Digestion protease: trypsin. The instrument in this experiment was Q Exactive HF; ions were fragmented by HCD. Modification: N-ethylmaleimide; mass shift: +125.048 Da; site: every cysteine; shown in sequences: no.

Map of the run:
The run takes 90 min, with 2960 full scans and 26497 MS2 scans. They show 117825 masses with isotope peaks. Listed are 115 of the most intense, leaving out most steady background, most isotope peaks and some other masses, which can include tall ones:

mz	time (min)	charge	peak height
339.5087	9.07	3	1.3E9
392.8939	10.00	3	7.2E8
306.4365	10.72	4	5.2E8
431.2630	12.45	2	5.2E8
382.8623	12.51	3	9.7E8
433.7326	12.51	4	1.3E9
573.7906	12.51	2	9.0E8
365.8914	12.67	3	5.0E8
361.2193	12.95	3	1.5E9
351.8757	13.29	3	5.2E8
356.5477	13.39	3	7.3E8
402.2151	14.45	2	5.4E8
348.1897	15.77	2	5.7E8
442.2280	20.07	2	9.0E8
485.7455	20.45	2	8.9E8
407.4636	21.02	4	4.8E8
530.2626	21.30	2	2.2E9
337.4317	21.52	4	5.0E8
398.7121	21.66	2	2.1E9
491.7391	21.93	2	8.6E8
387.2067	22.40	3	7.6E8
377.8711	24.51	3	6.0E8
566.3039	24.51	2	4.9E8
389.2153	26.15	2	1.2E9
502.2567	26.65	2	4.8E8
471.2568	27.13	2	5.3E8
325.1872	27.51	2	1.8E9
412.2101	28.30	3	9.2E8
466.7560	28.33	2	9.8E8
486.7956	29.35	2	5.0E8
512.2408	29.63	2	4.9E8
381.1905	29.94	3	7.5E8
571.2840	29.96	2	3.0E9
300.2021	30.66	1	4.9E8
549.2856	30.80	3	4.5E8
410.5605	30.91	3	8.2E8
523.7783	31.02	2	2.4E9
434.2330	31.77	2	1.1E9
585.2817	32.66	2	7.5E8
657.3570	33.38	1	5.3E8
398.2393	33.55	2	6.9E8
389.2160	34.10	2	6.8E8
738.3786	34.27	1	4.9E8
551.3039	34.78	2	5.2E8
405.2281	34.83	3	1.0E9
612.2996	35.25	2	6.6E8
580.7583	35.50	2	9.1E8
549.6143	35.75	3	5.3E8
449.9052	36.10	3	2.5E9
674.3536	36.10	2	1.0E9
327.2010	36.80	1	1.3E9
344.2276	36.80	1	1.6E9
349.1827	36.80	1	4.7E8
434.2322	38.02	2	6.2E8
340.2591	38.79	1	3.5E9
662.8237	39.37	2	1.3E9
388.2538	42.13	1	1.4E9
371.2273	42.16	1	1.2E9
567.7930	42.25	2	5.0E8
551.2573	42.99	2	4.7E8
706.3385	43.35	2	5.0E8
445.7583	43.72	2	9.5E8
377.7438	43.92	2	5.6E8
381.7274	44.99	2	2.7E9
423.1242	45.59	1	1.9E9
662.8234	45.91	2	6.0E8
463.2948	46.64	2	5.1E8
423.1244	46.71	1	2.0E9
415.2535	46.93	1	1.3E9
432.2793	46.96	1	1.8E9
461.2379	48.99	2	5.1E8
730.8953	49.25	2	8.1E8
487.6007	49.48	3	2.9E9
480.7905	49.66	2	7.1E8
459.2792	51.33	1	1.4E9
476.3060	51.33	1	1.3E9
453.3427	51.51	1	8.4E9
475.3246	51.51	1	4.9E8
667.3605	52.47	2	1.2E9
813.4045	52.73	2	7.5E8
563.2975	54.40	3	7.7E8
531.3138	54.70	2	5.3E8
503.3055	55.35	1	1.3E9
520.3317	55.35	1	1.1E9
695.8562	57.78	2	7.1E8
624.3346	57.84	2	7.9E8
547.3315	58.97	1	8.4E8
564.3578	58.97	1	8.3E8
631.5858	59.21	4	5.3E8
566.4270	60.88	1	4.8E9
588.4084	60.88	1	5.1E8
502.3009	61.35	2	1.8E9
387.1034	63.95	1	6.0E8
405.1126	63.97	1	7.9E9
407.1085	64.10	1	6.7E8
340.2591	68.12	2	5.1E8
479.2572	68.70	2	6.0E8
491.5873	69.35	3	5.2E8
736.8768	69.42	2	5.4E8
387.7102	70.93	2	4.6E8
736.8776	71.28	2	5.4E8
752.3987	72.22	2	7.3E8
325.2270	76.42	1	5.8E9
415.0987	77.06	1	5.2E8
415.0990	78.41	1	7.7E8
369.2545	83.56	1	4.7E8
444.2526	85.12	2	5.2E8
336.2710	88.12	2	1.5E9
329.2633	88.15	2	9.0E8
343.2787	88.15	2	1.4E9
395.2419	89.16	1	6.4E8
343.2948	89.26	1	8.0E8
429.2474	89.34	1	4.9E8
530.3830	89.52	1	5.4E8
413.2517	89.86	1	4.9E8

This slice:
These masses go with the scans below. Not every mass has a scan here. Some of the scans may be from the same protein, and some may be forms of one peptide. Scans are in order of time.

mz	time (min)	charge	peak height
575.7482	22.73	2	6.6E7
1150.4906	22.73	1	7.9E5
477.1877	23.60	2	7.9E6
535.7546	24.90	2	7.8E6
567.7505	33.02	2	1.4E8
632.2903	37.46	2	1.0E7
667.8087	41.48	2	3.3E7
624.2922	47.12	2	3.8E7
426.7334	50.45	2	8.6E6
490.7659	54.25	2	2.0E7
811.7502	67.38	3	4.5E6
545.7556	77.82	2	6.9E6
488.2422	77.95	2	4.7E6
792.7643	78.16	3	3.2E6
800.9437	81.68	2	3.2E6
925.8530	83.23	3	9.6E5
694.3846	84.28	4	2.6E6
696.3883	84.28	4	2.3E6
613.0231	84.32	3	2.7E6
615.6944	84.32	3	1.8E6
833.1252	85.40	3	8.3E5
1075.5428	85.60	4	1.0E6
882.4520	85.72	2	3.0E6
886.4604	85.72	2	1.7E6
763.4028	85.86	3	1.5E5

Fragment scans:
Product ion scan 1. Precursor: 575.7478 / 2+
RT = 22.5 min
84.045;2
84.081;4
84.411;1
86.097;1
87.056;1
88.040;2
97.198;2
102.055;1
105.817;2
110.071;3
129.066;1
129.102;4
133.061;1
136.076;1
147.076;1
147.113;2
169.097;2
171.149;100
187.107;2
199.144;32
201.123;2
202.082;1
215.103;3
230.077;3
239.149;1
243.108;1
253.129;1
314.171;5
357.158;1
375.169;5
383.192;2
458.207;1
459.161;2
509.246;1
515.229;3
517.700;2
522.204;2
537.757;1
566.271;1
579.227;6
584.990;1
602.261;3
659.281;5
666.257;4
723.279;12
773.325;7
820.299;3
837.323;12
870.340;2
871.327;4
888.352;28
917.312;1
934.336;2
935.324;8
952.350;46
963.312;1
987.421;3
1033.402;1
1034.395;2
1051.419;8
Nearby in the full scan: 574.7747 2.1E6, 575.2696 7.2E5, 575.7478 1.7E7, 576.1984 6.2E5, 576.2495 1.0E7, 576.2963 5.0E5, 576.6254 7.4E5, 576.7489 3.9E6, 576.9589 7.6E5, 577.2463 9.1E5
Peak identities:
| m/z | ion |
|---|---|
| 147.11 | y1 +K |
| 375.17 | y2 +C |
| 522.20 | y3 +M[+15.9949] |
| 579.23 | y4 +G |
| 666.26 | y5 +S |
| 723.28 | y6 +G |
| 837.32 | y7 +N |
| 952.35 | y8 +D |
| 1051.42 | y9 +V |
| 199.14 | b2 +VV |
| 314.17 | b3 +D |
| 129.10 | y1-H2O |
| 357.16 | y2-H2O |
| 458.21 | y3-CH4SO |
| 515.23 | y4-CH4SO |
| 602.26 | y5-CH4SO |
| 659.28 | y6-CH4SO |
| 773.33 | y7-CH4SO |
| 820.30 | y7-NH3 |
| 888.35 | y8-CH4SO |
| 934.34 | y8-H2O |
| 935.32 | y8-NH3 |
| 987.42 | y9-CH4SO |
| 1033.40 | y9-H2O |
| 1034.40 | y9-NH3 |
| 517.70 | y9-NH3^2 |
| 171.15 | a2 |
| 187.11 | internal-VD-CO |
| 202.08 | internal-GSG |
| 215.10 | internal-VD |
| 230.08 | internal-DN |
| 84.08 | K-NH3 immonium |
| 87.06 | N immonium |
| 88.04 | D immonium |
Candidate sequences:
1. VVDNGSGM[+15.9949]CK - 99%
Source protein: Actin-1 (act-1, P0DM41) (or a close relative)

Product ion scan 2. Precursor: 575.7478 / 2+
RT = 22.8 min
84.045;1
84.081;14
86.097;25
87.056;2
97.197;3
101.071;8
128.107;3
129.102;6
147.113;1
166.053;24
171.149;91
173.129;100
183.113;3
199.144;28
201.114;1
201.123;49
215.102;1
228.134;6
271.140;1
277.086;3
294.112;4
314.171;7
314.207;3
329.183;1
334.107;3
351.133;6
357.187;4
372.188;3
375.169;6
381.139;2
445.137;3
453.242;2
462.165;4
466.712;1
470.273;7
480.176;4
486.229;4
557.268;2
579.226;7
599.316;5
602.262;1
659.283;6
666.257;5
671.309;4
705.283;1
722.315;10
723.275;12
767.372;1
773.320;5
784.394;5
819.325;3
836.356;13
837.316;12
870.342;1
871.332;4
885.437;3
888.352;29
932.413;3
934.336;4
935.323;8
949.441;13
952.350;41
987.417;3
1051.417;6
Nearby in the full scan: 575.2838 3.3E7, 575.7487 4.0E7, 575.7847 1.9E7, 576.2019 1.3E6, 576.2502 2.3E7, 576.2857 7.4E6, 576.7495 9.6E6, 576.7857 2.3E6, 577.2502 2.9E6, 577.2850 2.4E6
Same precursor as scan 1 and at about the same time. Recurring here: scan 1's y1, y2, y4, y5, y6, y7, y8 and y9.
Peak identities:
| m/z | ion |
|---|---|
| 147.11 | y1 +K |
| 375.17 | y2 +C |
| 579.23 | y4 +GM[+15.9949] |
| 666.26 | y5 +S |
| 723.28 | y6 +G |
| 837.32 | y7 +N |
| 952.35 | y8 +D |
| 1051.42 | y9 +V |
| 199.14 | b2 +VV |
| 314.17 | b3 +D |
| 129.10 | y1-H2O |
| 602.26 | y5-CH4SO |
| 659.28 | y6-CH4SO |
| 773.32 | y7-CH4SO |
| 888.35 | y8-CH4SO |
| 934.34 | y8-H2O |
| 935.32 | y8-NH3 |
| 987.42 | y9-CH4SO |
| 171.15 | a2 |
| 84.08 | K-NH3 immonium |
| 87.06 | N immonium |
Candidate sequences:
1. VVDNGSGM[+15.9949]CK - 99%
Source protein: Actin-1 (act-1, P0DM41) (or a close relative)

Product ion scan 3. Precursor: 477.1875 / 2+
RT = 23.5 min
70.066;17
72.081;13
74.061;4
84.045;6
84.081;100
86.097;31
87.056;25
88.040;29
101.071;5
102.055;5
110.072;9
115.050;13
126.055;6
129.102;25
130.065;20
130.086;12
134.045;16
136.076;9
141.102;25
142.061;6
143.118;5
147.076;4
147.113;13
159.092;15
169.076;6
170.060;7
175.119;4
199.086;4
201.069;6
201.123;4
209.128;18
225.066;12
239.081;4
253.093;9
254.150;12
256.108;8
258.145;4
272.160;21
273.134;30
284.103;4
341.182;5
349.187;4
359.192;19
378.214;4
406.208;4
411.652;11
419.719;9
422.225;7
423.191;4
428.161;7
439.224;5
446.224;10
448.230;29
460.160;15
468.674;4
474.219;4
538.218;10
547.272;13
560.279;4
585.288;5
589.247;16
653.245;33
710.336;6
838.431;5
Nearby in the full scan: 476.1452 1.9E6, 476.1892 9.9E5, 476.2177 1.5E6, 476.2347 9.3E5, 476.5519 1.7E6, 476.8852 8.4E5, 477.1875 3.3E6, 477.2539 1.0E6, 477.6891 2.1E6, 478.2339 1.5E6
Peak identities:
| m/z | ion |
|---|---|
| 147.11 | y1 +K |
| 423.19 | y3 +M[+15.9949]E |
| 538.22 | y4 +D |
| 653.25 | y5 +D |
| 129.10 | y1-H2O |
| 130.09 | y1-NH3 |
| 258.15 | y2-H2O |
| 359.19 | y3-CH4SO |
| 474.22 | y4-CH4SO |
| 589.25 | y5-CH4SO |
| 411.65 | y6-NH3^2 |
| 284.10 | b2-NH3 |
| 87.06 | a1 |
| 273.13 | a2 |
| 468.67 | parent-NH3^2 |
| 84.05 | E-H2O immonium |
| 84.08 | K-NH3 immonium |
| 88.04 | D immonium |
| 102.06 | E immonium |
| 159.09 | W immonium |
Candidate sequences:
1. NWDDM[+15.9949]EK - 85%
Source protein: Actin-1 (act-1, P0DM41) (or a close relative)

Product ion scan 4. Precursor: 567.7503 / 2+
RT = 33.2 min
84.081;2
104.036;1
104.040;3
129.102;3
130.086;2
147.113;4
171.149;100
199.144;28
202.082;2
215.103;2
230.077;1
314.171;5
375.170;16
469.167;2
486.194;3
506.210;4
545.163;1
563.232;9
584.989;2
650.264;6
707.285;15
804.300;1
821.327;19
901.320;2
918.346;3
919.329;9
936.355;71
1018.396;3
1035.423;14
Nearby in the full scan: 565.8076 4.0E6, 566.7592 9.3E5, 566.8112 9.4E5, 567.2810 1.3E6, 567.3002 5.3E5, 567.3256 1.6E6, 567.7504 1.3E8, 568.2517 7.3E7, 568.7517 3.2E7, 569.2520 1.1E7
Relative to scan 1, the neutral mass is about 15.99 Da lighter. Recurring here: that scan's b2, b3, y1 and y2. Shifted by that mass: scan 1's y3 to 506.21, y4 to 563.23, y5 to 650.26, y6 to 707.29, y7 to 821.33.
Peak identities:
| m/z | ion |
|---|---|
| 147.11 | y1 +K |
| 375.17 | y2 +C |
| 506.21 | y3 +M |
| 563.23 | y4 +G |
| 650.26 | y5 +S |
| 707.29 | y6 +G |
| 821.33 | y7 +N |
| 936.36 | y8 +D |
| 1035.42 | y9 +V |
| 199.14 | b2 +VV |
| 314.17 | b3 +D |
| 129.10 | y1-H2O |
| 130.09 | y1-NH3 |
| 804.30 | y7-NH3 |
| 918.35 | y8-H2O |
| 919.33 | y8-NH3 |
| 1018.40 | y9-NH3 |
| 171.15 | a2 |
| 202.08 | internal-GSG |
| 215.10 | internal-VD |
| 230.08 | internal-DN |
| 84.08 | K-NH3 immonium |
Candidate sequences:
1. VVDNGSGMCK - 99%
Source protein: Actin-1 (act-1, P0DM41) (or a close relative)

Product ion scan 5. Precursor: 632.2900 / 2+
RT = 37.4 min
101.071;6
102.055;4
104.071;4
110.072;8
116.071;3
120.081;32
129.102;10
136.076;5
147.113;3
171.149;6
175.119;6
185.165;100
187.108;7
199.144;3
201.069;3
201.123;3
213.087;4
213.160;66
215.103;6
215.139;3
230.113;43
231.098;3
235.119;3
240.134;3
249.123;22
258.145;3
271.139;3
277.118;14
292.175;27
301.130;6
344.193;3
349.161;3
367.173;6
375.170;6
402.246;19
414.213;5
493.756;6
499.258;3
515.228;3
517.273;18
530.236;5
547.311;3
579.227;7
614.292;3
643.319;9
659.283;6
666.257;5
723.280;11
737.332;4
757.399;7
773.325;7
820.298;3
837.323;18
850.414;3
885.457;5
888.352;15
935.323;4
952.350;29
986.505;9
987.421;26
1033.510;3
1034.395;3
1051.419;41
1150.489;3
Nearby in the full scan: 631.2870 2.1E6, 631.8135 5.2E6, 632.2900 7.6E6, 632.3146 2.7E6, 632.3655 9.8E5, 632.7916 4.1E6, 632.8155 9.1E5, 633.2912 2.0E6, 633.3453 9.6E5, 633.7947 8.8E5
Against scan 1, this peptide measures about 113.08 Da heavier. Recurring here: that scan's y1, y2, y4, y5, y6, y7, y8 and y9.
Peak identities:
| m/z | ion |
|---|---|
| 147.11 | y1 +K |
| 375.17 | y2 +C |
| 579.23 | y4 +GM[+15.9949] |
| 666.26 | y5 +S |
| 723.28 | y6 +G |
| 837.32 | y7 +N |
| 952.35 | y8 +D |
| 1051.42 | y9 +V |
| 1150.49 | y10 +V |
| 213.16 | b2 +LV |
| 129.10 | y1-H2O |
| 515.23 | y4-CH4SO |
| 659.28 | y6-CH4SO |
| 773.33 | y7-CH4SO |
| 820.30 | y7-NH3 |
| 888.35 | y8-CH4SO |
| 935.32 | y8-NH3 |
| 987.42 | y9-CH4SO |
| 1034.40 | y9-NH3 |
| 185.17 | a2 |
| 171.15 | internal-VV-CO |
| 187.11 | internal-VD-CO |
| 199.14 | internal-VV |
| 215.10 | internal-VD |
Candidate sequences:
1. LVVDNGSGM[+15.9949]CK - 99%
Source protein: Actin-1 (act-1, P0DM41) (or a close relative)

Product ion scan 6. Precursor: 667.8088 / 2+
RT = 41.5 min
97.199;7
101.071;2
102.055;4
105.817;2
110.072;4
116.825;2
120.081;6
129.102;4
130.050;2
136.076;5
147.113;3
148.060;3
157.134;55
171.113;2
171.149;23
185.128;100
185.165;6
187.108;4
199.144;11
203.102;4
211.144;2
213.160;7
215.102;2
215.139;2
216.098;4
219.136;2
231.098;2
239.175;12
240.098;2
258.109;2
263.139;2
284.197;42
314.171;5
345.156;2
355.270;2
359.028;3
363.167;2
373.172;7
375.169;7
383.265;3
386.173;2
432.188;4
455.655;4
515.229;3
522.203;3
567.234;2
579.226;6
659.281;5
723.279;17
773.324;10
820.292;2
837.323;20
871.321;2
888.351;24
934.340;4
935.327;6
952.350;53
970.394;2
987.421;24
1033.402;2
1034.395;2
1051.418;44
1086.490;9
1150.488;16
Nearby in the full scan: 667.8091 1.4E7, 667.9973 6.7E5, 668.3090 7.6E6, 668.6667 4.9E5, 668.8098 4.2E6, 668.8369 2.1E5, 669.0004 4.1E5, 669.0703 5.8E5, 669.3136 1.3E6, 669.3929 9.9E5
Against scan 5, this peptide measures about 71.04 Da heavier. The peaks in common include scan 5's y1, y2, y4, y6, y7, y8, y9 and y10. Shifted by that mass: that scan's b2 to 284.20 (b3 here).
Peak identities:
| m/z | ion |
|---|---|
| 147.11 | y1 +K |
| 375.17 | y2 +C |
| 522.20 | y3 +M[+15.9949] |
| 579.23 | y4 +G |
| 723.28 | y6 +GS |
| 837.32 | y7 +N |
| 952.35 | y8 +D |
| 1051.42 | y9 +V |
| 1150.49 | y10 +V |
| 185.13 | b2 +AL |
| 284.20 | b3 +V |
| 383.27 | b4 +V |
| 129.10 | y1-H2O |
| 515.23 | y4-CH4SO |
| 659.28 | y6-CH4SO |
| 773.32 | y7-CH4SO |
| 820.29 | y7-NH3 |
| 888.35 | y8-CH4SO |
| 934.34 | y8-H2O |
| 935.33 | y8-NH3 |
| 987.42 | y9-CH4SO |
| 1033.40 | y9-H2O |
| 1034.40 | y9-NH3 |
| 1086.49 | y10-CH4SO |
| 567.23 | y10-NH3^2 |
| 157.13 | a2 |
| 355.27 | a4 |
| 171.15 | internal-VV-CO |
| 185.17 | internal-LV-CO |
| 187.11 | internal-VD-CO |
| 199.14 | internal-VV |
| 213.16 | internal-LV |
| 215.10 | internal-VD |
| 314.17 | internal-VVD |
Candidate sequences:
1. ALVVDNGSGM[+15.9949]CK - 99%
Source protein: Actin-1 (act-1, P0DM41) (or a close relative)

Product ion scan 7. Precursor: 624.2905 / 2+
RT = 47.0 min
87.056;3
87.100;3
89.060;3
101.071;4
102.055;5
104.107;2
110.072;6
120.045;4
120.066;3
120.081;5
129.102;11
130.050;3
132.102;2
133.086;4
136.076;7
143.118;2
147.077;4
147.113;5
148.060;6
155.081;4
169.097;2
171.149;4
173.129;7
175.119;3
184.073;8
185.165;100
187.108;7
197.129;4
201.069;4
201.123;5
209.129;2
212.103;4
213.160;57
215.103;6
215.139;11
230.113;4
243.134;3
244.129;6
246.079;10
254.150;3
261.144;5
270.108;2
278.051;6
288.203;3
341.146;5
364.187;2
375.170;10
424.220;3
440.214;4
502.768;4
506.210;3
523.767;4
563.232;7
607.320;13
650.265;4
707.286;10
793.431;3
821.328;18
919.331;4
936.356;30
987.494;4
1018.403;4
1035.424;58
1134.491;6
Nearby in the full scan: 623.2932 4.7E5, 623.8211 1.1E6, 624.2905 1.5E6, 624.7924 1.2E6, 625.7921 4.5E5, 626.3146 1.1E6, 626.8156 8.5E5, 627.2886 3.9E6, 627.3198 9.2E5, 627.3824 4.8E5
Compared with scan 5, this peptide measures about 16.00 Da lighter. The peaks in common include scan 5's b2, y1 and y2. Moved by the same mass: that scan's y4 to 563.23, y5 to 650.27, y6 to 707.29, y7 to 821.33, y8 to 936.36.
Peak identities:
| m/z | ion |
|---|---|
| 147.11 | y1 +K |
| 375.17 | y2 +C |
| 506.21 | y3 +M |
| 563.23 | y4 +G |
| 650.27 | y5 +S |
| 707.29 | y6 +G |
| 821.33 | y7 +N |
| 936.36 | y8 +D |
| 1035.42 | y9 +V |
| 1134.49 | y10 +V |
| 213.16 | b2 +LV |
| 129.10 | y1-H2O |
| 919.33 | y8-NH3 |
| 1018.40 | y9-NH3 |
| 185.17 | a2 |
| 187.11 | internal-VD-CO |
| 215.10 | internal-VD |
| 87.06 | N immonium |
Candidate sequences:
1. LVVDNGSGMCK - 99%
Source protein: Actin-1 (act-1, P0DM41) (or a close relative)

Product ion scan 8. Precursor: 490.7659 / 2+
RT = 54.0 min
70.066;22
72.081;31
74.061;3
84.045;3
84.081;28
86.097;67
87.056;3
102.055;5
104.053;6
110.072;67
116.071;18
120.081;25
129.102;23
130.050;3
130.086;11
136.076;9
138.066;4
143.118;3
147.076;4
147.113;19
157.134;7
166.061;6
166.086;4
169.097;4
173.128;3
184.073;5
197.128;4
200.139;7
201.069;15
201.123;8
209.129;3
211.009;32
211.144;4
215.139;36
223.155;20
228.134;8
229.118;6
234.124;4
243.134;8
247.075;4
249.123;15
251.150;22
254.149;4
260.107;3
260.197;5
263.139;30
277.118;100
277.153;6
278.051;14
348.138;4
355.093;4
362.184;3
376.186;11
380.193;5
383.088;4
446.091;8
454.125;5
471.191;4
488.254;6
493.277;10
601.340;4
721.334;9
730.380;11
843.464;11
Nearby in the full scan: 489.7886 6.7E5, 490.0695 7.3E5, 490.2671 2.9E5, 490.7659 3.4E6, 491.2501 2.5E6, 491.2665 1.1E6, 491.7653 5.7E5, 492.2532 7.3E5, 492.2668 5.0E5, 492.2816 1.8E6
Peak identities:
| m/z | ion |
|---|---|
| 147.11 | y1 +K |
| 260.20 | y2 +L |
| 488.25 | y3 +C |
| 601.34 | y4 +I |
| 730.38 | y5 +E |
| 843.46 | y6 +L |
| 251.15 | b2 +HL |
| 380.19 | b3 +E |
| 493.28 | b4 +I |
| 721.33 | b5 +C |
| 129.10 | y1-H2O |
| 130.09 | y1-NH3 |
| 362.18 | b3-H2O |
| 223.16 | a2 |
| 471.19 | internal-EIC |
| 84.05 | E-H2O immonium |
| 84.08 | K-NH3 immonium |
| 86.10 | L/I immonium |
| 102.06 | E immonium |
| 110.07 | H immonium |
Candidate sequences:
1. HLEICLK - 99%
Source protein: Elongation factor 2 (eef-2, P29691)

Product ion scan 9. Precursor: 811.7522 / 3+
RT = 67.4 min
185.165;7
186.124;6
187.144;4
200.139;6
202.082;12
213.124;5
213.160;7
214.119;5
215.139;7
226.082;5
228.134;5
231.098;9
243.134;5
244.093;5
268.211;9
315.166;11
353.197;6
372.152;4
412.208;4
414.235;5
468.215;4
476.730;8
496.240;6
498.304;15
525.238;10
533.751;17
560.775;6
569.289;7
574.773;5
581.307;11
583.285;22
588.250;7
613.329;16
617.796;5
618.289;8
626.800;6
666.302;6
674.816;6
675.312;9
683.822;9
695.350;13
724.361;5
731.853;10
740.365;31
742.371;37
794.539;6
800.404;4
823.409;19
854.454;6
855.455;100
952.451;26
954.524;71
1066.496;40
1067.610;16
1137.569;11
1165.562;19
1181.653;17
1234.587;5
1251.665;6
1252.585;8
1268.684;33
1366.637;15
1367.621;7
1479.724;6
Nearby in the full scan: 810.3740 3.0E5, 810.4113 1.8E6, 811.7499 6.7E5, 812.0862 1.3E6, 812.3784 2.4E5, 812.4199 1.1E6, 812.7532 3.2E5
Peak identities:
| m/z | ion |
|---|---|
| 268.21 | y2 +LK[+8.0142] |
| 498.30 | y4 +TE |
| 613.33 | y5 +D |
| 742.37 | y6 +E |
| 855.46 | y7 +I |
| 954.52 | y8 +V |
| 1067.61 | y9 +L |
| 1181.65 | y10 +N |
| 1268.68 | y11 +S |
| 353.20 | b2 +WR[+10.0083] |
| 581.31 | b4 +VE |
| 695.35 | b5 +N |
| 823.41 | b6 +Q |
| 412.21 | b6^2 |
| 952.45 | b7 +E |
| 476.73 | b7^2 |
| 1066.50 | b8 +N |
| 533.75 | b8^2 |
| 1165.56 | b9 +V |
| 583.29 | b9^2 |
| 1252.59 | b10 +S |
| 626.80 | b10^2 |
| 1366.64 | b11 +N |
| 683.82 | b11^2 |
| 1479.72 | b12 +L |
| 740.37 | b12^2 |
| 724.36 | y6-H2O |
| 1251.67 | y11-NH3 |
| 468.22 | b7-NH3^2 |
| 525.24 | b8-NH3^2 |
| 574.77 | b9-NH3^2 |
| 1234.59 | b10-H2O |
| 617.80 | b10-H2O^2 |
| 618.29 | b10-NH3^2 |
| 674.82 | b11-H2O^2 |
| 675.31 | b11-NH3^2 |
| 731.85 | b12-NH3^2 |
| 1137.57 | a9 |
| 185.17 | internal-LV-CO |
| 186.12 | internal-NV-CO |
| 200.14 | internal-NL-CO |
| 202.08 | internal-SN |
| 213.16 | internal-LV |
| 214.12 | internal-NV |
| 215.14 | internal-IE-CO |
| 226.08 | internal-EN-H2O |
| 228.13 | internal-NL |
| 231.10 | internal-TE |
| 243.13 | internal-IE |
| 244.09 | internal-EN |
| 315.17 | internal-SNL |
| 372.15 | internal-ENQ |
| 414.24 | internal-VSNL |
Candidate sequences:
1. WR[+10.0083]VENQENVSNLVIEDTELK[+8.0142] - 99%

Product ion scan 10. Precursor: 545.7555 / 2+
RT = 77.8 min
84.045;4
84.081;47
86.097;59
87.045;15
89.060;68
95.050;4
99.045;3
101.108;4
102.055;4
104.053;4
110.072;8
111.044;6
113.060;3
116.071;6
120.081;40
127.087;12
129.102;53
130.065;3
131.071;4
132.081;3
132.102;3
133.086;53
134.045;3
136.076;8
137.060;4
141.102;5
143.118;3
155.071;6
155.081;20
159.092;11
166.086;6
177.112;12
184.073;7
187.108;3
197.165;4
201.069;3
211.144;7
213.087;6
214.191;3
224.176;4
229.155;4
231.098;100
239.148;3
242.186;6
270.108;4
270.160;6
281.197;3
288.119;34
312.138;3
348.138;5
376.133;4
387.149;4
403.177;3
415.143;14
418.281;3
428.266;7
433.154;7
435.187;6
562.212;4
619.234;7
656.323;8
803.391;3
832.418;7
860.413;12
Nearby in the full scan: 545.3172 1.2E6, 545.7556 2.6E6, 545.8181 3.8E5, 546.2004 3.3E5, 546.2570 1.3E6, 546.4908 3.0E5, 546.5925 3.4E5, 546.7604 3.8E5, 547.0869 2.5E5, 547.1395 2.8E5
Peak identities:
| m/z | ion |
|---|---|
| 134.05 | y1 +D |
| 231.10 | y2 +P |
| 288.12 | y3 +G |
| 435.19 | y4 +F |
| 242.19 | b2 +KI |
| 428.27 | b3 +W |
| 656.32 | b4 +C |
| 803.39 | b5 +F |
| 860.41 | b6 +G |
| 213.09 | y2-H2O |
| 270.11 | y3-H2O |
| 224.18 | b2-H2O |
| 101.11 | a1 |
| 214.19 | a2 |
| 832.42 | a6 |
| 433.15 | internal-CFG |
| 562.21 | internal-WCF |
| 619.23 | internal-WCFG |
| 84.08 | K-NH3 immonium |
| 86.10 | L/I immonium |
| 120.08 | F immonium |
| 159.09 | W immonium |
Candidate sequences:
1. KIWCFGPD - 99%
Source protein: Elongation factor 2 (eef-2, P29691)

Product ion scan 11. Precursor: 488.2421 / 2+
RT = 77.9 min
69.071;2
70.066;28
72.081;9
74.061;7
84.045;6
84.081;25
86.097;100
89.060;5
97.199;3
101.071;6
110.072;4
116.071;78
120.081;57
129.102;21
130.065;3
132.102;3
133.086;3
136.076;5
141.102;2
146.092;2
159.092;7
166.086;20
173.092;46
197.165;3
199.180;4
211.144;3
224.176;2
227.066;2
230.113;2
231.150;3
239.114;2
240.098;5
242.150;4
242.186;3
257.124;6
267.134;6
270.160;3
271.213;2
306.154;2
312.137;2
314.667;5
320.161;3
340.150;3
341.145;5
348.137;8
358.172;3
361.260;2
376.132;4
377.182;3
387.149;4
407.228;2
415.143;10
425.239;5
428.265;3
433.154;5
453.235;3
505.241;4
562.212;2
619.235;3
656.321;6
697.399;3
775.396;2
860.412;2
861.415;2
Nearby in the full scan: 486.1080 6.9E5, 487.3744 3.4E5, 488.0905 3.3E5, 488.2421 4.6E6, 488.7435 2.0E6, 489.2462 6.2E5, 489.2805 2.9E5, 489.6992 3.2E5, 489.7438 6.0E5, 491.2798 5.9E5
Compared with scan 10, this peptide measures about 115.03 Da lighter. Shared peaks include that scan's b2, b3, b4 and b6. Moved by the same mass: scan 10's y2 to 116.07 (y1 here), y3 to 173.09 (y2 here), y4 to 320.16 (y3 here).
Peak identities:
| m/z | ion |
|---|---|
| 116.07 | y1 +P |
| 173.09 | y2 +G |
| 320.16 | y3 +F |
| 242.19 | b2 +KI |
| 428.27 | b3 +W |
| 656.32 | b4 +C |
| 860.41 | b6 +FG |
| 224.18 | b2-H2O |
| 348.14 | internal-CF-CO |
| 376.13 | internal-CF |
| 387.15 | internal-WC-CO |
| 415.14 | internal-WC |
| 433.15 | internal-CFG |
| 562.21 | internal-WCF |
| 619.24 | internal-WCFG |
| 70.07 | P immonium |
| 84.08 | K-NH3 immonium |
| 86.10 | L/I immonium |
| 120.08 | F immonium |
| 159.09 | W immonium |
| 861.42 | b6 isotope |
Candidate sequences:
1. KIWCFGP - 90%
Source protein: Elongation factor 2 (eef-2, P29691)

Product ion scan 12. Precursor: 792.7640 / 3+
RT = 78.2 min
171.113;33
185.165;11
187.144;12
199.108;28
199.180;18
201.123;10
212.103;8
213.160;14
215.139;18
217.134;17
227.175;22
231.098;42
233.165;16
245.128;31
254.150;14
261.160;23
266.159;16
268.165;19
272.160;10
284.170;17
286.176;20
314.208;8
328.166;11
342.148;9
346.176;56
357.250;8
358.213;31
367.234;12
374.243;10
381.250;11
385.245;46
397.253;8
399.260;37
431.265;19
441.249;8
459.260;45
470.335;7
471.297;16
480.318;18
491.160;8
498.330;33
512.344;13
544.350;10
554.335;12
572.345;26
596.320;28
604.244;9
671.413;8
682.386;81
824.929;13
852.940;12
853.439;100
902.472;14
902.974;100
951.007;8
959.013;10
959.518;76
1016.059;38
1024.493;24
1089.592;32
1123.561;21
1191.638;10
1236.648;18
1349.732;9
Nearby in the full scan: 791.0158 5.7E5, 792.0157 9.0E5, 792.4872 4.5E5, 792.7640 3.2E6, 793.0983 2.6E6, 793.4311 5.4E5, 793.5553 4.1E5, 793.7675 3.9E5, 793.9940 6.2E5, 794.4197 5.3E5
Peak identities:
| m/z | ion |
|---|---|
| 284.17 | y2 +EK[+8.0142] |
| 397.25 | y3 +I |
| 682.39 | y6 +PST |
| 1191.64 | y10 |
| 596.32 | y10^2 |
| 824.93 | y14^2 |
| 853.44 | y15^2 +G |
| 902.97 | y16^2 +V |
| 959.52 | y17^2 +L |
| 1016.06 | y18^2 +L |
| 1089.59 | y19^2 +F |
| 199.11 | b2 +TP |
| 346.18 | b3 +F |
| 459.26 | b4 +L |
| 572.35 | b5 +L |
| 671.41 | b6 +V |
| 266.16 | y2-H2O |
| 951.01 | y17-NH3^2 |
| 328.17 | b3-H2O |
| 441.25 | b4-H2O |
| 554.34 | b5-H2O |
| 171.11 | a2 |
| 431.27 | a4 |
| 544.35 | a5 |
| 185.17 | internal-LV-CO |
| 187.14 | internal-TI-CO |
| 199.18 | internal-LL-CO |
| 213.16 | internal-LV |
| 215.14 | internal-TI |
| 217.13 | internal-PF-CO |
| 227.18 | internal-LL |
| 233.17 | internal-FL-CO |
| 245.13 | internal-PF |
| 261.16 | internal-FL |
| 358.21 | internal-PFL |
| 374.24 | internal-FLL |
| 471.30 | internal-PFLL |
Candidate sequences:
1. TPFLLVGTQIDLR[+10.0083]DDPSTIEK[+8.0142] - 99%

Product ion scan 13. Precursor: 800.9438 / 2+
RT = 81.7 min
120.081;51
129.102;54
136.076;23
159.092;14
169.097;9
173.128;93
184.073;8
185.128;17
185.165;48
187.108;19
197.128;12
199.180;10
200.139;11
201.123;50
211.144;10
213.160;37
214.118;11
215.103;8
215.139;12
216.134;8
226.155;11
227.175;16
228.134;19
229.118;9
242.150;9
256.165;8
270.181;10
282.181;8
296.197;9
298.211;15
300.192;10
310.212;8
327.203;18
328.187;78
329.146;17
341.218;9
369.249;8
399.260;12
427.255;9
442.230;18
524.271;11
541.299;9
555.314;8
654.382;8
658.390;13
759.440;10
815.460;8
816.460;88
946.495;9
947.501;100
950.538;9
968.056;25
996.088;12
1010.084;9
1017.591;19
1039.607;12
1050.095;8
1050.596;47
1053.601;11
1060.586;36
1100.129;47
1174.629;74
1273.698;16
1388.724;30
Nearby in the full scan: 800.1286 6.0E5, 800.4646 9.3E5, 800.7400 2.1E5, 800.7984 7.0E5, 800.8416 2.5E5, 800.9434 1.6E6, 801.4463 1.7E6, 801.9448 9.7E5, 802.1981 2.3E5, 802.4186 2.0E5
Peak identities:
| m/z | ion |
|---|---|
| 185.13 | y1 +R[+10.0083] |
| 298.21 | y2 +I |
| 658.39 | y5 +FNV |
| 759.44 | y6 +T |
| 816.46 | y7 +G |
| 947.50 | y8 +M |
| 1060.59 | y9 +L |
| 1174.63 | y10 +N |
| 1273.70 | y11 +V |
| 1388.72 | y12 +D |
| 213.16 | b2 +VL |
| 328.19 | b3 +D |
| 427.26 | b4 +V |
| 541.30 | b5 +N |
| 654.38 | b6 +L |
| 524.27 | b5-NH3 |
| 185.17 | a2 |
| 300.19 | a3 |
| 399.26 | a4 |
| 187.11 | internal-DV-CO |
| 200.14 | internal-NL-CO |
| 201.12 | internal-LD-CO |
| 214.12 | internal-VN |
| 215.10 | internal-DV |
| 228.13 | internal-NL |
| 229.12 | internal-LD |
| 327.20 | internal-VNL |
| 329.15 | internal-DVN |
| 442.23 | internal-LDVN |
| 120.08 | F immonium |
Candidate sequences:
1. VLDVNLMGTFNVIR[+10.0083] - 99%

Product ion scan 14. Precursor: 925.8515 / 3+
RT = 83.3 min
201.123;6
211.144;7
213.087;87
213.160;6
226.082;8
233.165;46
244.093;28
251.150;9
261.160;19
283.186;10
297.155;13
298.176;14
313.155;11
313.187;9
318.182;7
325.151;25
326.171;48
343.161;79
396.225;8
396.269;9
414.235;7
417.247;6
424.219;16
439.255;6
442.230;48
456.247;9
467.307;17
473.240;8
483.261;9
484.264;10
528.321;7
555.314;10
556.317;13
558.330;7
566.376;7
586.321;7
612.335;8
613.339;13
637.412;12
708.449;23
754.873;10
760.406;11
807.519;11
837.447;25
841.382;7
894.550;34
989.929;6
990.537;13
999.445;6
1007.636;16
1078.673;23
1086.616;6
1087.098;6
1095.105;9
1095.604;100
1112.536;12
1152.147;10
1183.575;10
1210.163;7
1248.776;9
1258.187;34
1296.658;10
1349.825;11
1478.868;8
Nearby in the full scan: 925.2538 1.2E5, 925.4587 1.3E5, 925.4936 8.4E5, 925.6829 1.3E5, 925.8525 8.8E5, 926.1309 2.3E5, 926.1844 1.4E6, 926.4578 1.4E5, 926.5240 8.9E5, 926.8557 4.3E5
Peak identities:
| m/z | ion |
|---|---|
| 283.19 | y3 +GAK[+8.0142] |
| 396.27 | y4 +L |
| 467.31 | y5 +A |
| 566.38 | y6 +V |
| 637.41 | y7 +A |
| 708.45 | y8 +A |
| 807.52 | y9 +V |
| 894.55 | y10 +S |
| 1007.64 | y11 +I |
| 1078.67 | y12 +A |
| 1248.78 | y14 +GI |
| 1349.83 | y15 +T |
| 1478.87 | y16 +E |
| 990.54 | y21^2 |
| 1095.60 | y23^2 +PI |
| 1152.15 | y24^2 +I |
| 1258.19 | y26^2 +PD |
| 261.16 | b2 +LF |
| 473.24 | b4 +PD |
| 586.32 | b5 +I |
| 1087.10 | y23-NH3^2 |
| 233.17 | a2 |
| 558.33 | a5 |
| 201.12 | internal-IS |
| 211.14 | internal-IP |
| 213.09 | internal-PD |
| 313.19 | internal-AAVA |
| 326.17 | internal-PDI |
| 439.26 | internal-DIPI |
Candidate sequences:
1. LFPDIPIGYSGHETGIAISVAAVALGAK[+8.0142] - 90%

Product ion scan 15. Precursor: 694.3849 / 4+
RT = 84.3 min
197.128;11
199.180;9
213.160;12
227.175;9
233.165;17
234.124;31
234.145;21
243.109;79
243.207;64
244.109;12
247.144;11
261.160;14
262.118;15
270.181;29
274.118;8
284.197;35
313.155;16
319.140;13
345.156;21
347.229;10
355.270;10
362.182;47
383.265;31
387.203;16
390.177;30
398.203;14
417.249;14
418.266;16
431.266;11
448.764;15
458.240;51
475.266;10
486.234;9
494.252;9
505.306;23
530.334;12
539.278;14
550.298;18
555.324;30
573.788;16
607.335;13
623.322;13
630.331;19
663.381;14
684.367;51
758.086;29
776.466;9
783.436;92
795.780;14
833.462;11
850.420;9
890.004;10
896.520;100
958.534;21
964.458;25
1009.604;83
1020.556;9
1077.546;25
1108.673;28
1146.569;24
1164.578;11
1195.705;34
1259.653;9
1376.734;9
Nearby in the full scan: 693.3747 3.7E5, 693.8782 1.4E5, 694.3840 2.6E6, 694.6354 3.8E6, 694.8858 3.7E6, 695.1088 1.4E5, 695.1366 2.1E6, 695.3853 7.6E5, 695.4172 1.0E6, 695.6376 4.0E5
Peak identities:
| m/z | ion |
|---|---|
| 234.15 | y2 +SK |
| 347.23 | y3 +L |
| 418.27 | y4 +A |
| 555.32 | y5 +H |
| 684.37 | y6 +E |
| 783.44 | y7 +V |
| 896.52 | y8 +L |
| 448.76 | y8^2 |
| 1009.60 | y9 +L |
| 505.31 | y9^2 |
| 1108.67 | y10 +V |
| 1195.71 | y11 +S |
| 833.46 | y16^2 |
| 890.00 | y17^2 +I |
| 958.53 | y18^2 +H |
| 758.09 | y21^3 +GWL |
| 795.78 | y22^3 +I |
| 243.11 | b3 +AGN |
| 390.18 | b4 +F |
| 486.23 | b5-NH3 |
| 362.18 | a4 |
| 199.18 | internal-LL-CO |
| 213.16 | internal-VL |
| 227.18 | internal-LL |
| 233.17 | internal-FI-CO |
| 234.12 | internal-NF-CO |
| 244.11 | internal-GW |
| 261.16 | internal-FI |
| 262.12 | internal-NF |
| 319.14 | internal-GNF |
| 494.25 | internal-GWLH |
Candidate sequences:
1. AGNFIGWLHIDGANLSVLLVEHALSK - 90%

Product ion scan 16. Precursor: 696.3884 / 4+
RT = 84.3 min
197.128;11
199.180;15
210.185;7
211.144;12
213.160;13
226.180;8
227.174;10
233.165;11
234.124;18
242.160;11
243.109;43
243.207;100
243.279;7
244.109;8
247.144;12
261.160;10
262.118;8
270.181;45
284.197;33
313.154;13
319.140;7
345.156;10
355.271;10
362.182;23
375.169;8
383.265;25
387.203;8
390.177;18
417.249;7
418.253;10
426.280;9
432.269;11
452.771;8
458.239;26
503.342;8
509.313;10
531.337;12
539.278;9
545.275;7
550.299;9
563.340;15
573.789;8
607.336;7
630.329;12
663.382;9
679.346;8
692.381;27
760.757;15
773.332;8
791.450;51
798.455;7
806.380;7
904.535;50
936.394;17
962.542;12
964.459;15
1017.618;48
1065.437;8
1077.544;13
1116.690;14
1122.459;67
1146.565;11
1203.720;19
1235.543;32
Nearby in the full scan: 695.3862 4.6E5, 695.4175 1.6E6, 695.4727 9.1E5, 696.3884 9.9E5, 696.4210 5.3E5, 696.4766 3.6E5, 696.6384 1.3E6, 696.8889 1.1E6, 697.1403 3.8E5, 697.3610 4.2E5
Relative to scan 15, the neutral mass is about 8.01 Da heavier. Recurring here: that scan's b3 and b4. Moved by the same mass: that scan's y2 to 242.16, y4 to 426.28, y5 to 563.34, y6 to 692.38, y7 to 791.45.
Peak identities:
| m/z | ion |
|---|---|
| 242.16 | y2 +SK[+8.0142] |
| 426.28 | y4 +AL |
| 563.34 | y5 +H |
| 692.38 | y6 +E |
| 791.45 | y7 +V |
| 904.54 | y8 +L |
| 452.77 | y8^2 |
| 1017.62 | y9 +L |
| 509.31 | y9^2 |
| 1116.69 | y10 +V |
| 1203.72 | y11 +S |
| 962.54 | y18^2 |
| 760.76 | y21^3 +GWL |
| 798.46 | y22^3 +I |
| 243.11 | b3 +AGN |
| 390.18 | b4 +F |
| 362.18 | a4 |
| 319.14 | internal-GNF |
Candidate sequences:
1. AGNFIGWLHIDGANLSVLLVEHALSK[+8.0142] - 90%

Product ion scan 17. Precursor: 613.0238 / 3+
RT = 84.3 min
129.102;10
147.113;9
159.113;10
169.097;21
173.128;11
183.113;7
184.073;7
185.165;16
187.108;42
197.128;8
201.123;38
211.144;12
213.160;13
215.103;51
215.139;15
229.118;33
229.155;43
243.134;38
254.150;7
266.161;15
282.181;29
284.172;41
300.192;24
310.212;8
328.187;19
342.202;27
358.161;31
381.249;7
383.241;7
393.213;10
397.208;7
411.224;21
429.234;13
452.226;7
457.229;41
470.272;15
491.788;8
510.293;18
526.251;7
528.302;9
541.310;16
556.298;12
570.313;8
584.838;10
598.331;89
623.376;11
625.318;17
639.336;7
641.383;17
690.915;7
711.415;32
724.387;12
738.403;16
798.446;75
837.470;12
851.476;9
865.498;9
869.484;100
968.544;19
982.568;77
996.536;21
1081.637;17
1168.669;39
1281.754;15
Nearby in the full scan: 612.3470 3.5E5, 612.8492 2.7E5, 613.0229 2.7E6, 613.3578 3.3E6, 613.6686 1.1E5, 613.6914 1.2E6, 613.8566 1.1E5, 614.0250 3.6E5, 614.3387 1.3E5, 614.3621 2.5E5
Peak identities:
| m/z | ion |
|---|---|
| 147.11 | y1 +K |
| 284.17 | y2 +H |
| 383.24 | y3 +V |
| 470.27 | y4 +S |
| 541.31 | y5 +A |
| 598.33 | y6 +G |
| 711.42 | y7 +L |
| 798.45 | y8 +S |
| 869.48 | y9 +A |
| 982.57 | y10 +L |
| 491.79 | y10^2 |
| 1081.64 | y11 +V |
| 1168.67 | y12 +S |
| 584.84 | y12^2 |
| 1281.75 | y13 +L |
| 641.38 | y13^2 |
| 690.92 | y14^2 +V |
| 215.10 | b2 +VD |
| 328.19 | b3 +I |
| 457.23 | b4 +E |
| 556.30 | b5 +V |
| 129.10 | y1-H2O |
| 266.16 | y2-H2O |
| 851.48 | y9-H2O |
| 738.40 | b7-H2O |
| 837.47 | b8-H2O |
| 187.11 | a2 |
| 300.19 | a3 |
| 429.23 | a4 |
| 528.30 | a5 |
| 173.13 | internal-LS-CO |
| 183.11 | internal-LS-H2O |
| 185.17 | internal-VL-CO |
| 201.12 | internal-LS |
| 213.16 | internal-VL |
| 215.14 | internal-IE-CO |
| 229.12 | internal-DI |
| 243.13 | internal-IE |
| 342.20 | internal-IEV |
| 358.16 | internal-DIE |
Candidate sequences:
1. VDIEVLSVLASLGASVHK - 90%

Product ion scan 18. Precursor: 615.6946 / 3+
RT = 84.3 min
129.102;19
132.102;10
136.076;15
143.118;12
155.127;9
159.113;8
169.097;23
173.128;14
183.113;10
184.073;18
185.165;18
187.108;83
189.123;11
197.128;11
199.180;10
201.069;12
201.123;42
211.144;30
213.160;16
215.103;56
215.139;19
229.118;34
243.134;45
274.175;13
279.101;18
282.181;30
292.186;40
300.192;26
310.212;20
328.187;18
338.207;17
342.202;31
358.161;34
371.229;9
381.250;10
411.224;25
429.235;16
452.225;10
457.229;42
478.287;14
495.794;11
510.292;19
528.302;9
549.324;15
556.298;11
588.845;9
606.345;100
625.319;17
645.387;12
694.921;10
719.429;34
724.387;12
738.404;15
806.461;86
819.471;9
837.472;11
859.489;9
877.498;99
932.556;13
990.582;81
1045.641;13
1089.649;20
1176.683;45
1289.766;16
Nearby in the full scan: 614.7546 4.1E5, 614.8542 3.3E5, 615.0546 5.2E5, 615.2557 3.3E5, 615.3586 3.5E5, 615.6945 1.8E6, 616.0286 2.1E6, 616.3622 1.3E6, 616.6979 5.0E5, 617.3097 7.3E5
Relative to scan 17, this peptide measures about 8.01 Da heavier. Shared peaks include that scan's b2, b3, b4 and b5. Shifted by that mass: scan 17's y1 to 155.13, y2 to 292.19, y4 to 478.29, y5 to 549.32, y6 to 606.35.
Peak identities:
| m/z | ion |
|---|---|
| 155.13 | y1 +K[+8.0142] |
| 292.19 | y2 +H |
| 478.29 | y4 +SV |
| 549.32 | y5 +A |
| 606.35 | y6 +G |
| 719.43 | y7 +L |
| 806.46 | y8 +S |
| 877.50 | y9 +A |
| 990.58 | y10 +L |
| 495.79 | y10^2 |
| 1089.65 | y11 +V |
| 1176.68 | y12 +S |
| 588.85 | y12^2 |
| 1289.77 | y13 +L |
| 645.39 | y13^2 |
| 694.92 | y14^2 +V |
| 215.10 | b2 +VD |
| 328.19 | b3 +I |
| 457.23 | b4 +E |
| 556.30 | b5 +V |
| 274.18 | y2-H2O |
| 859.49 | y9-H2O |
| 738.40 | b7-H2O |
| 837.47 | b8-H2O |
| 187.11 | a2 |
| 300.19 | a3 |
| 429.24 | a4 |
| 528.30 | a5 |
| 173.13 | internal-LS-CO |
| 183.11 | internal-LS-H2O |
| 185.17 | internal-VL-CO |
| 201.12 | internal-LS |
| 213.16 | internal-VL |
| 215.14 | internal-IE-CO |
| 229.12 | internal-DI |
| 243.13 | internal-IE |
| 342.20 | internal-IEV |
| 358.16 | internal-DIE |
| 371.23 | internal-SVLA |
Candidate sequences:
1. VDIEVLSVLASLGASVHK[+8.0142] - 90%

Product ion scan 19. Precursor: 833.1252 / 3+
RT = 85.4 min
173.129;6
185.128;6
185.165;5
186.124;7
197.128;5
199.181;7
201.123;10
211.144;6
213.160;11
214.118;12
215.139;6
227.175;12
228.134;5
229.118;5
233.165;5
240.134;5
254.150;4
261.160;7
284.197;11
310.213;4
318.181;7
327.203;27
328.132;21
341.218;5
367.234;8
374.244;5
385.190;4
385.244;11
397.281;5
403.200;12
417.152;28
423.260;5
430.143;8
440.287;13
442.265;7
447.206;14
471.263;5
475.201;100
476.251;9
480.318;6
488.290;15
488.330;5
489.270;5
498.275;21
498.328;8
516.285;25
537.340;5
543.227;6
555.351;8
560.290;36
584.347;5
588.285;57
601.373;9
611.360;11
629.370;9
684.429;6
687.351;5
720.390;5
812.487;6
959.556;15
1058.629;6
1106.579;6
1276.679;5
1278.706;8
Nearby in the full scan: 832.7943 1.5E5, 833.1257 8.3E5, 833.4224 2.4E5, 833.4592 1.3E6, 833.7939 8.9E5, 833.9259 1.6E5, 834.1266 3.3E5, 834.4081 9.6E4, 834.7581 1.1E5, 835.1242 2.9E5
Peak identities:
| m/z | ion |
|---|---|
| 185.13 | y1 +R[+10.0083] |
| 684.43 | y6 |
| 812.49 | y7 +Q |
| 959.56 | y8 +F |
| 1058.63 | y9 +V |
| 1278.71 | y11 +GY |
| 720.39 | b6 |
| 489.27 | b9^2 +VAS |
| 1106.58 | b10 +E |
| 1276.68 | b12 +LG |
| 367.23 | a3 |
Candidate sequences:
1. LR[+10.0083]DPEVVASELGYVFQAITLTR[+10.0083] - 90%

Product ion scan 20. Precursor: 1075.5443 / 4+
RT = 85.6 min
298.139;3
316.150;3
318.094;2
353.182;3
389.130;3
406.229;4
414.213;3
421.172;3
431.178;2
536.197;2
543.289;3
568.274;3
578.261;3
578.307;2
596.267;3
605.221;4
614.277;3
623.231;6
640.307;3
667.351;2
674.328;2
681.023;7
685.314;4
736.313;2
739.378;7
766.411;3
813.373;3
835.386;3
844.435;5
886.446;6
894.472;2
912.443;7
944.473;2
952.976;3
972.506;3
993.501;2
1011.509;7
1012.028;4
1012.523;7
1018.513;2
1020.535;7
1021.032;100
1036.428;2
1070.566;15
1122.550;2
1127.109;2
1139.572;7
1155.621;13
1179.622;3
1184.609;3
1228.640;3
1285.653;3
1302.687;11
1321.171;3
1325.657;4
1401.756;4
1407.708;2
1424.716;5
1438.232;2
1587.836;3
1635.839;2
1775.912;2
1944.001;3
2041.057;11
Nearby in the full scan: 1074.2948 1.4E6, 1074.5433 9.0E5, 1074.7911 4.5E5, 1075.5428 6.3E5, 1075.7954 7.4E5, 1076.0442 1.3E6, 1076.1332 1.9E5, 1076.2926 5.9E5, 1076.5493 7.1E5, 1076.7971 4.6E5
Peak identities:
| m/z | ion |
|---|---|
| 406.23 | y3 +HNK[+8.0142] |
| 543.29 | y4 +H |
| 674.33 | y5 +M |
| 844.44 | y7 +GI |
| 1155.62 | y10 +PTL |
| 1302.69 | y11 +F |
| 1401.76 | y12 +V |
| 1587.84 | y13 +W |
| 1775.91 | y15 +ST |
| 1944.00 | y17 +PA |
| 972.51 | y17^2 |
| 2041.06 | y18 +P |
| 1021.03 | y18^2 |
| 681.02 | y18^3 |
| 1070.57 | y19^2 +V |
| 1127.11 | y20^2 +I |
| 1285.65 | y23^2 +DSD |
| 1321.17 | y24^2 +A |
| 1438.23 | y26^2 +SF |
| 614.28 | b7 |
| 685.31 | b8 +A |
| 813.37 | b9 +Q |
| 912.44 | b10 +V |
| 1011.51 | b11 +V |
| 1139.57 | b12 +Q |
| 1325.66 | b13 +W |
| 1424.72 | b14 +V |
| 1012.03 | y18-H2O^2 |
| 1012.52 | y18-NH3^2 |
| 596.27 | b7-H2O |
| 993.50 | b11-H2O |
| 1122.55 | b12-NH3 |
| 298.14 | internal-PEA |
| 316.15 | internal-SDI |
| 318.09 | internal-DSD |
| 353.18 | internal-PPAS |
| 389.13 | internal-ADSD |
| 414.21 | internal-VQW |
| 421.17 | internal-SFAD |
| 431.18 | internal-DSDI |
| 568.27 | internal-PEAAAQ |
| 640.31 | internal-PPASTW |
Candidate sequences:
1. GSTPEAAAQVVQWVSFADSDIVPPASTWVFPTLGIMHHNK[+8.0142] - 99%

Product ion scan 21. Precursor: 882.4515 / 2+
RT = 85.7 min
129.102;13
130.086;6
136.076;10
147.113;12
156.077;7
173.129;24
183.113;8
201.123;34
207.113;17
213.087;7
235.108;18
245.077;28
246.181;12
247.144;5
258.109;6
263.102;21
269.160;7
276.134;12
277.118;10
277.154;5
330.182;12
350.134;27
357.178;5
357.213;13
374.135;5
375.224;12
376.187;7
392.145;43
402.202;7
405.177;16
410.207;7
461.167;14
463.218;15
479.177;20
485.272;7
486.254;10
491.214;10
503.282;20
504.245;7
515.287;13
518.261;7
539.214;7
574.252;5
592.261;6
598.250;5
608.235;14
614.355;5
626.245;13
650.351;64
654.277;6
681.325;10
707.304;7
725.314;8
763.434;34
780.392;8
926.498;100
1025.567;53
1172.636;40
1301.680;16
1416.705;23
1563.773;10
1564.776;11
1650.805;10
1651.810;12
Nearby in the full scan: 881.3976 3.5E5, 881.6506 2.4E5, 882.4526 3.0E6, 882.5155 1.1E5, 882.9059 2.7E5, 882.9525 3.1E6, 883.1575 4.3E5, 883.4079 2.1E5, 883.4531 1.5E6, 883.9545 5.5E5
Peak identities:
| m/z | ion |
|---|---|
| 147.11 | y1 +K |
| 246.18 | y2 +V |
| 375.22 | y3 +E |
| 503.28 | y4 +Q |
| 650.35 | y5 +F |
| 763.43 | y6 +I |
| 926.50 | y7 +Y |
| 1025.57 | y8 +V |
| 1172.64 | y9 +F |
| 1301.68 | y10 +E |
| 1416.71 | y11 +D |
| 1563.77 | y12 +F |
| 1650.81 | y13 +S |
| 201.12 | b2 +IS |
| 463.22 | b4 +FD |
| 592.26 | b5 +E |
| 129.10 | y1-H2O |
| 130.09 | y1-NH3 |
| 357.21 | y3-H2O |
| 485.27 | y4-H2O |
| 486.25 | y4-NH3 |
| 183.11 | b2-H2O |
| 330.18 | b3-H2O |
| 574.25 | b5-H2O |
| 173.13 | a2 |
| 207.11 | internal-SF-CO |
| 235.11 | internal-SF |
| 245.08 | internal-DE |
| 247.14 | internal-FV |
| 258.11 | internal-QE |
| 263.10 | internal-FD |
| 276.13 | internal-FQ |
| 277.12 | internal-EF |
| 277.15 | internal-YI |
| 350.13 | internal-SFD |
| 357.18 | internal-QEV |
| 374.14 | internal-FDE-H2O |
| 376.19 | internal-EFV |
| 392.15 | internal-FDE |
| 405.18 | internal-FQE |
| 410.21 | internal-FVY |
| 479.18 | internal-SFDE |
| 491.21 | internal-DEFV |
| 504.25 | internal-FQEV |
| 518.26 | internal-IFQE |
| 539.21 | internal-FDEF |
| 136.08 | Y immonium |
| 1564.78 | y12 isotope |
| 1651.81 | y13 isotope |
Candidate sequences:
1. ISFDEFVYIFQEVK - 99%

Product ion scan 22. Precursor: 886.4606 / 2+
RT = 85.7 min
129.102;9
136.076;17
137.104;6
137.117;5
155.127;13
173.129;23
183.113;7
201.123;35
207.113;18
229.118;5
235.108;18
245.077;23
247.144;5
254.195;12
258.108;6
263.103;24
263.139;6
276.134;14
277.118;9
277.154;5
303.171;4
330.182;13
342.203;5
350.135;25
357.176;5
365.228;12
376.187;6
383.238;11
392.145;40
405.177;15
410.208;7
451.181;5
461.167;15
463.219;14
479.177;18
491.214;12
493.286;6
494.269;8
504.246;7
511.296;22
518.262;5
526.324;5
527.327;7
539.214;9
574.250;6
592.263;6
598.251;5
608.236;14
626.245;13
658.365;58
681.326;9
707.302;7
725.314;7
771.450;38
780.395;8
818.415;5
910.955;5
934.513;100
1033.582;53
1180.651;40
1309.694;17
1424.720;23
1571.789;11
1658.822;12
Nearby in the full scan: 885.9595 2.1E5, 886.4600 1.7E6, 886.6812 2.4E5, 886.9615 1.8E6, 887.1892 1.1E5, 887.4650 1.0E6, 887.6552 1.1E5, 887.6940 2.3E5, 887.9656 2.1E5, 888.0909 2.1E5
Against scan 21, this peptide measures about 8.02 Da heavier. Shared peaks include scan 21's b2, b4 and b5. Moved by the same mass: that scan's y1 to 155.13, y2 to 254.20, y3 to 383.24, y4 to 511.30, y5 to 658.37.
Peak identities:
| m/z | ion |
|---|---|
| 155.13 | y1 +K[+8.0142] |
| 254.20 | y2 +V |
| 383.24 | y3 +E |
| 511.30 | y4 +Q |
| 658.37 | y5 +F |
| 771.45 | y6 +I |
| 934.51 | y7 +Y |
| 1033.58 | y8 +V |
| 1180.65 | y9 +F |
| 1309.69 | y10 +E |
| 1424.72 | y11 +D |
| 1571.79 | y12 +F |
| 1658.82 | y13 +S |
| 201.12 | b2 +IS |
| 463.22 | b4 +FD |
| 592.26 | b5 +E |
| 137.12 | y1-H2O |
| 365.23 | y3-H2O |
| 493.29 | y4-H2O |
| 494.27 | y4-NH3 |
| 183.11 | b2-H2O |
| 330.18 | b3-H2O |
| 574.25 | b5-H2O |
| 173.13 | a2 |
| 207.11 | internal-SF-CO |
| 229.12 | internal-EV |
| 235.11 | internal-SF |
| 245.08 | internal-DE |
| 247.14 | internal-FV |
| 258.11 | internal-QE |
| 263.10 | internal-FD |
| 263.14 | internal-VY |
| 276.13 | internal-FQ |
| 277.12 | internal-EF |
| 277.15 | internal-YI |
| 350.14 | internal-SFD |
| 357.18 | internal-QEV |
| 376.19 | internal-EFV |
| 392.15 | internal-FDE |
| 405.18 | internal-FQE |
| 410.21 | internal-FVY |
| 479.18 | internal-SFDE |
| 491.21 | internal-DEFV |
| 504.25 | internal-FQEV |
| 518.26 | internal-IFQE |
| 539.21 | internal-FDEF |
| 136.08 | Y immonium |
Candidate sequences:
1. ISFDEFVYIFQEVK[+8.0142] - 90%

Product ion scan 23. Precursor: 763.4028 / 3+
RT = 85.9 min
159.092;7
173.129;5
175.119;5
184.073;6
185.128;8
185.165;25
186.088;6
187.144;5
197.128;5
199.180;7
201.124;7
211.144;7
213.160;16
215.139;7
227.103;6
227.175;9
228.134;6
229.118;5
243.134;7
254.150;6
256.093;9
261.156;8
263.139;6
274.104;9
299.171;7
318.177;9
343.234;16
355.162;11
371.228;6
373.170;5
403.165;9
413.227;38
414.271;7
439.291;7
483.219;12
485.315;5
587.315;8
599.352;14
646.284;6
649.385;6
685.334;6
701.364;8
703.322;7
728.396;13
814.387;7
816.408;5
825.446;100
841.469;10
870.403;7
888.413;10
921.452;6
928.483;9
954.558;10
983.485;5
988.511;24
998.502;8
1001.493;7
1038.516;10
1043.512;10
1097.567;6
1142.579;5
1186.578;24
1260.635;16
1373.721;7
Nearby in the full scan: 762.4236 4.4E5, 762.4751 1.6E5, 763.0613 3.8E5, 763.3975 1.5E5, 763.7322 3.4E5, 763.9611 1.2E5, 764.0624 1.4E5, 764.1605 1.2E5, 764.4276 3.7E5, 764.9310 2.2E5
Peak identities:
| m/z | ion |
|---|---|
| 185.13 | y1 +R[+10.0083] |
| 685.33 | y5 |
| 814.39 | y6 +E |
| 998.50 | y8 +AL |
| 1097.57 | y9 +V |
| 1260.64 | y10 +Y |
| 1373.72 | y11 +I |
| 1038.52 | y17^2 |
| 213.16 | b2 +LV |
| 928.48 | y15-H2O^2 |
| 587.32 | b10-H2O^2 |
| 1043.51 | b18-H2O^2 |
| 185.17 | a2 |
Candidate sequences:
1. LVMASLYHIYVALEEEIER[+10.0083] - 90%

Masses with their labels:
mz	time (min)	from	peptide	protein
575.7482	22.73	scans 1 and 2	VVDNGSGM[+15.9949]CK	act-1 (or a close relative)
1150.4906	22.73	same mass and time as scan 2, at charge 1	VVDNGSGM[+15.9949]CK	act-1 (or a close relative)
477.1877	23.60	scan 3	NWDDM[+15.9949]EK	act-1 (or a close relative)
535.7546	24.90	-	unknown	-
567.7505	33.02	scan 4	VVDNGSGMCK	act-1 (or a close relative)
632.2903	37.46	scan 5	LVVDNGSGM[+15.9949]CK	act-1 (or a close relative)
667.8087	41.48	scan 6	ALVVDNGSGM[+15.9949]CK	act-1 (or a close relative)
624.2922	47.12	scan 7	LVVDNGSGMCK	act-1 (or a close relative)
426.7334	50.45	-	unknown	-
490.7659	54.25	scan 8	HLEICLK	eef-2
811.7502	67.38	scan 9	WR[+10.0083]VENQENVSNLVIEDTELK[+8.0142]	-
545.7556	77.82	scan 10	KIWCFGPD	eef-2
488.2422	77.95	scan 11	KIWCFGP	eef-2
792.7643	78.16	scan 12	TPFLLVGTQIDLR[+10.0083]DDPSTIEK[+8.0142]	-
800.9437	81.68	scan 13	VLDVNLMGTFNVIR[+10.0083]	-
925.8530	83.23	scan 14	LFPDIPIGYSGHETGIAISVAAVALGAK[+8.0142]	-
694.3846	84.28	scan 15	AGNFIGWLHIDGANLSVLLVEHALSK	-
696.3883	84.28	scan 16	AGNFIGWLHIDGANLSVLLVEHALSK[+8.0142]	-
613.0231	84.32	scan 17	VDIEVLSVLASLGASVHK	-
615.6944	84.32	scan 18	VDIEVLSVLASLGASVHK[+8.0142]	-
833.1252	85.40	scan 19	LR[+10.0083]DPEVVASELGYVFQAITLTR[+10.0083]	-
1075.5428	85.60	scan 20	GSTPEAAAQVVQWVSFADSDIVPPASTWVFPTLGIMHHNK[+8.0142]	-
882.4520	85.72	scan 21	ISFDEFVYIFQEVK	-
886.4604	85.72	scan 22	ISFDEFVYIFQEVK[+8.0142]	-
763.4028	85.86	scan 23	LVMASLYHIYVALEEEIER[+10.0083]	-

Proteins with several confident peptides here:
- Scans 1, 2, 3, 4, 5, 6 and 7: 4 peptides of Actin-1 (act-1, P0DM41). These scans cover residues 8-19 and 79-85 of its 376 residues. Each could also come from a close relative.
- Scans 8, 10 and 11: 3 peptides of Elongation factor 2 (eef-2, P29691). These scans cover residues 547-553 and 642-649 of its 852 residues.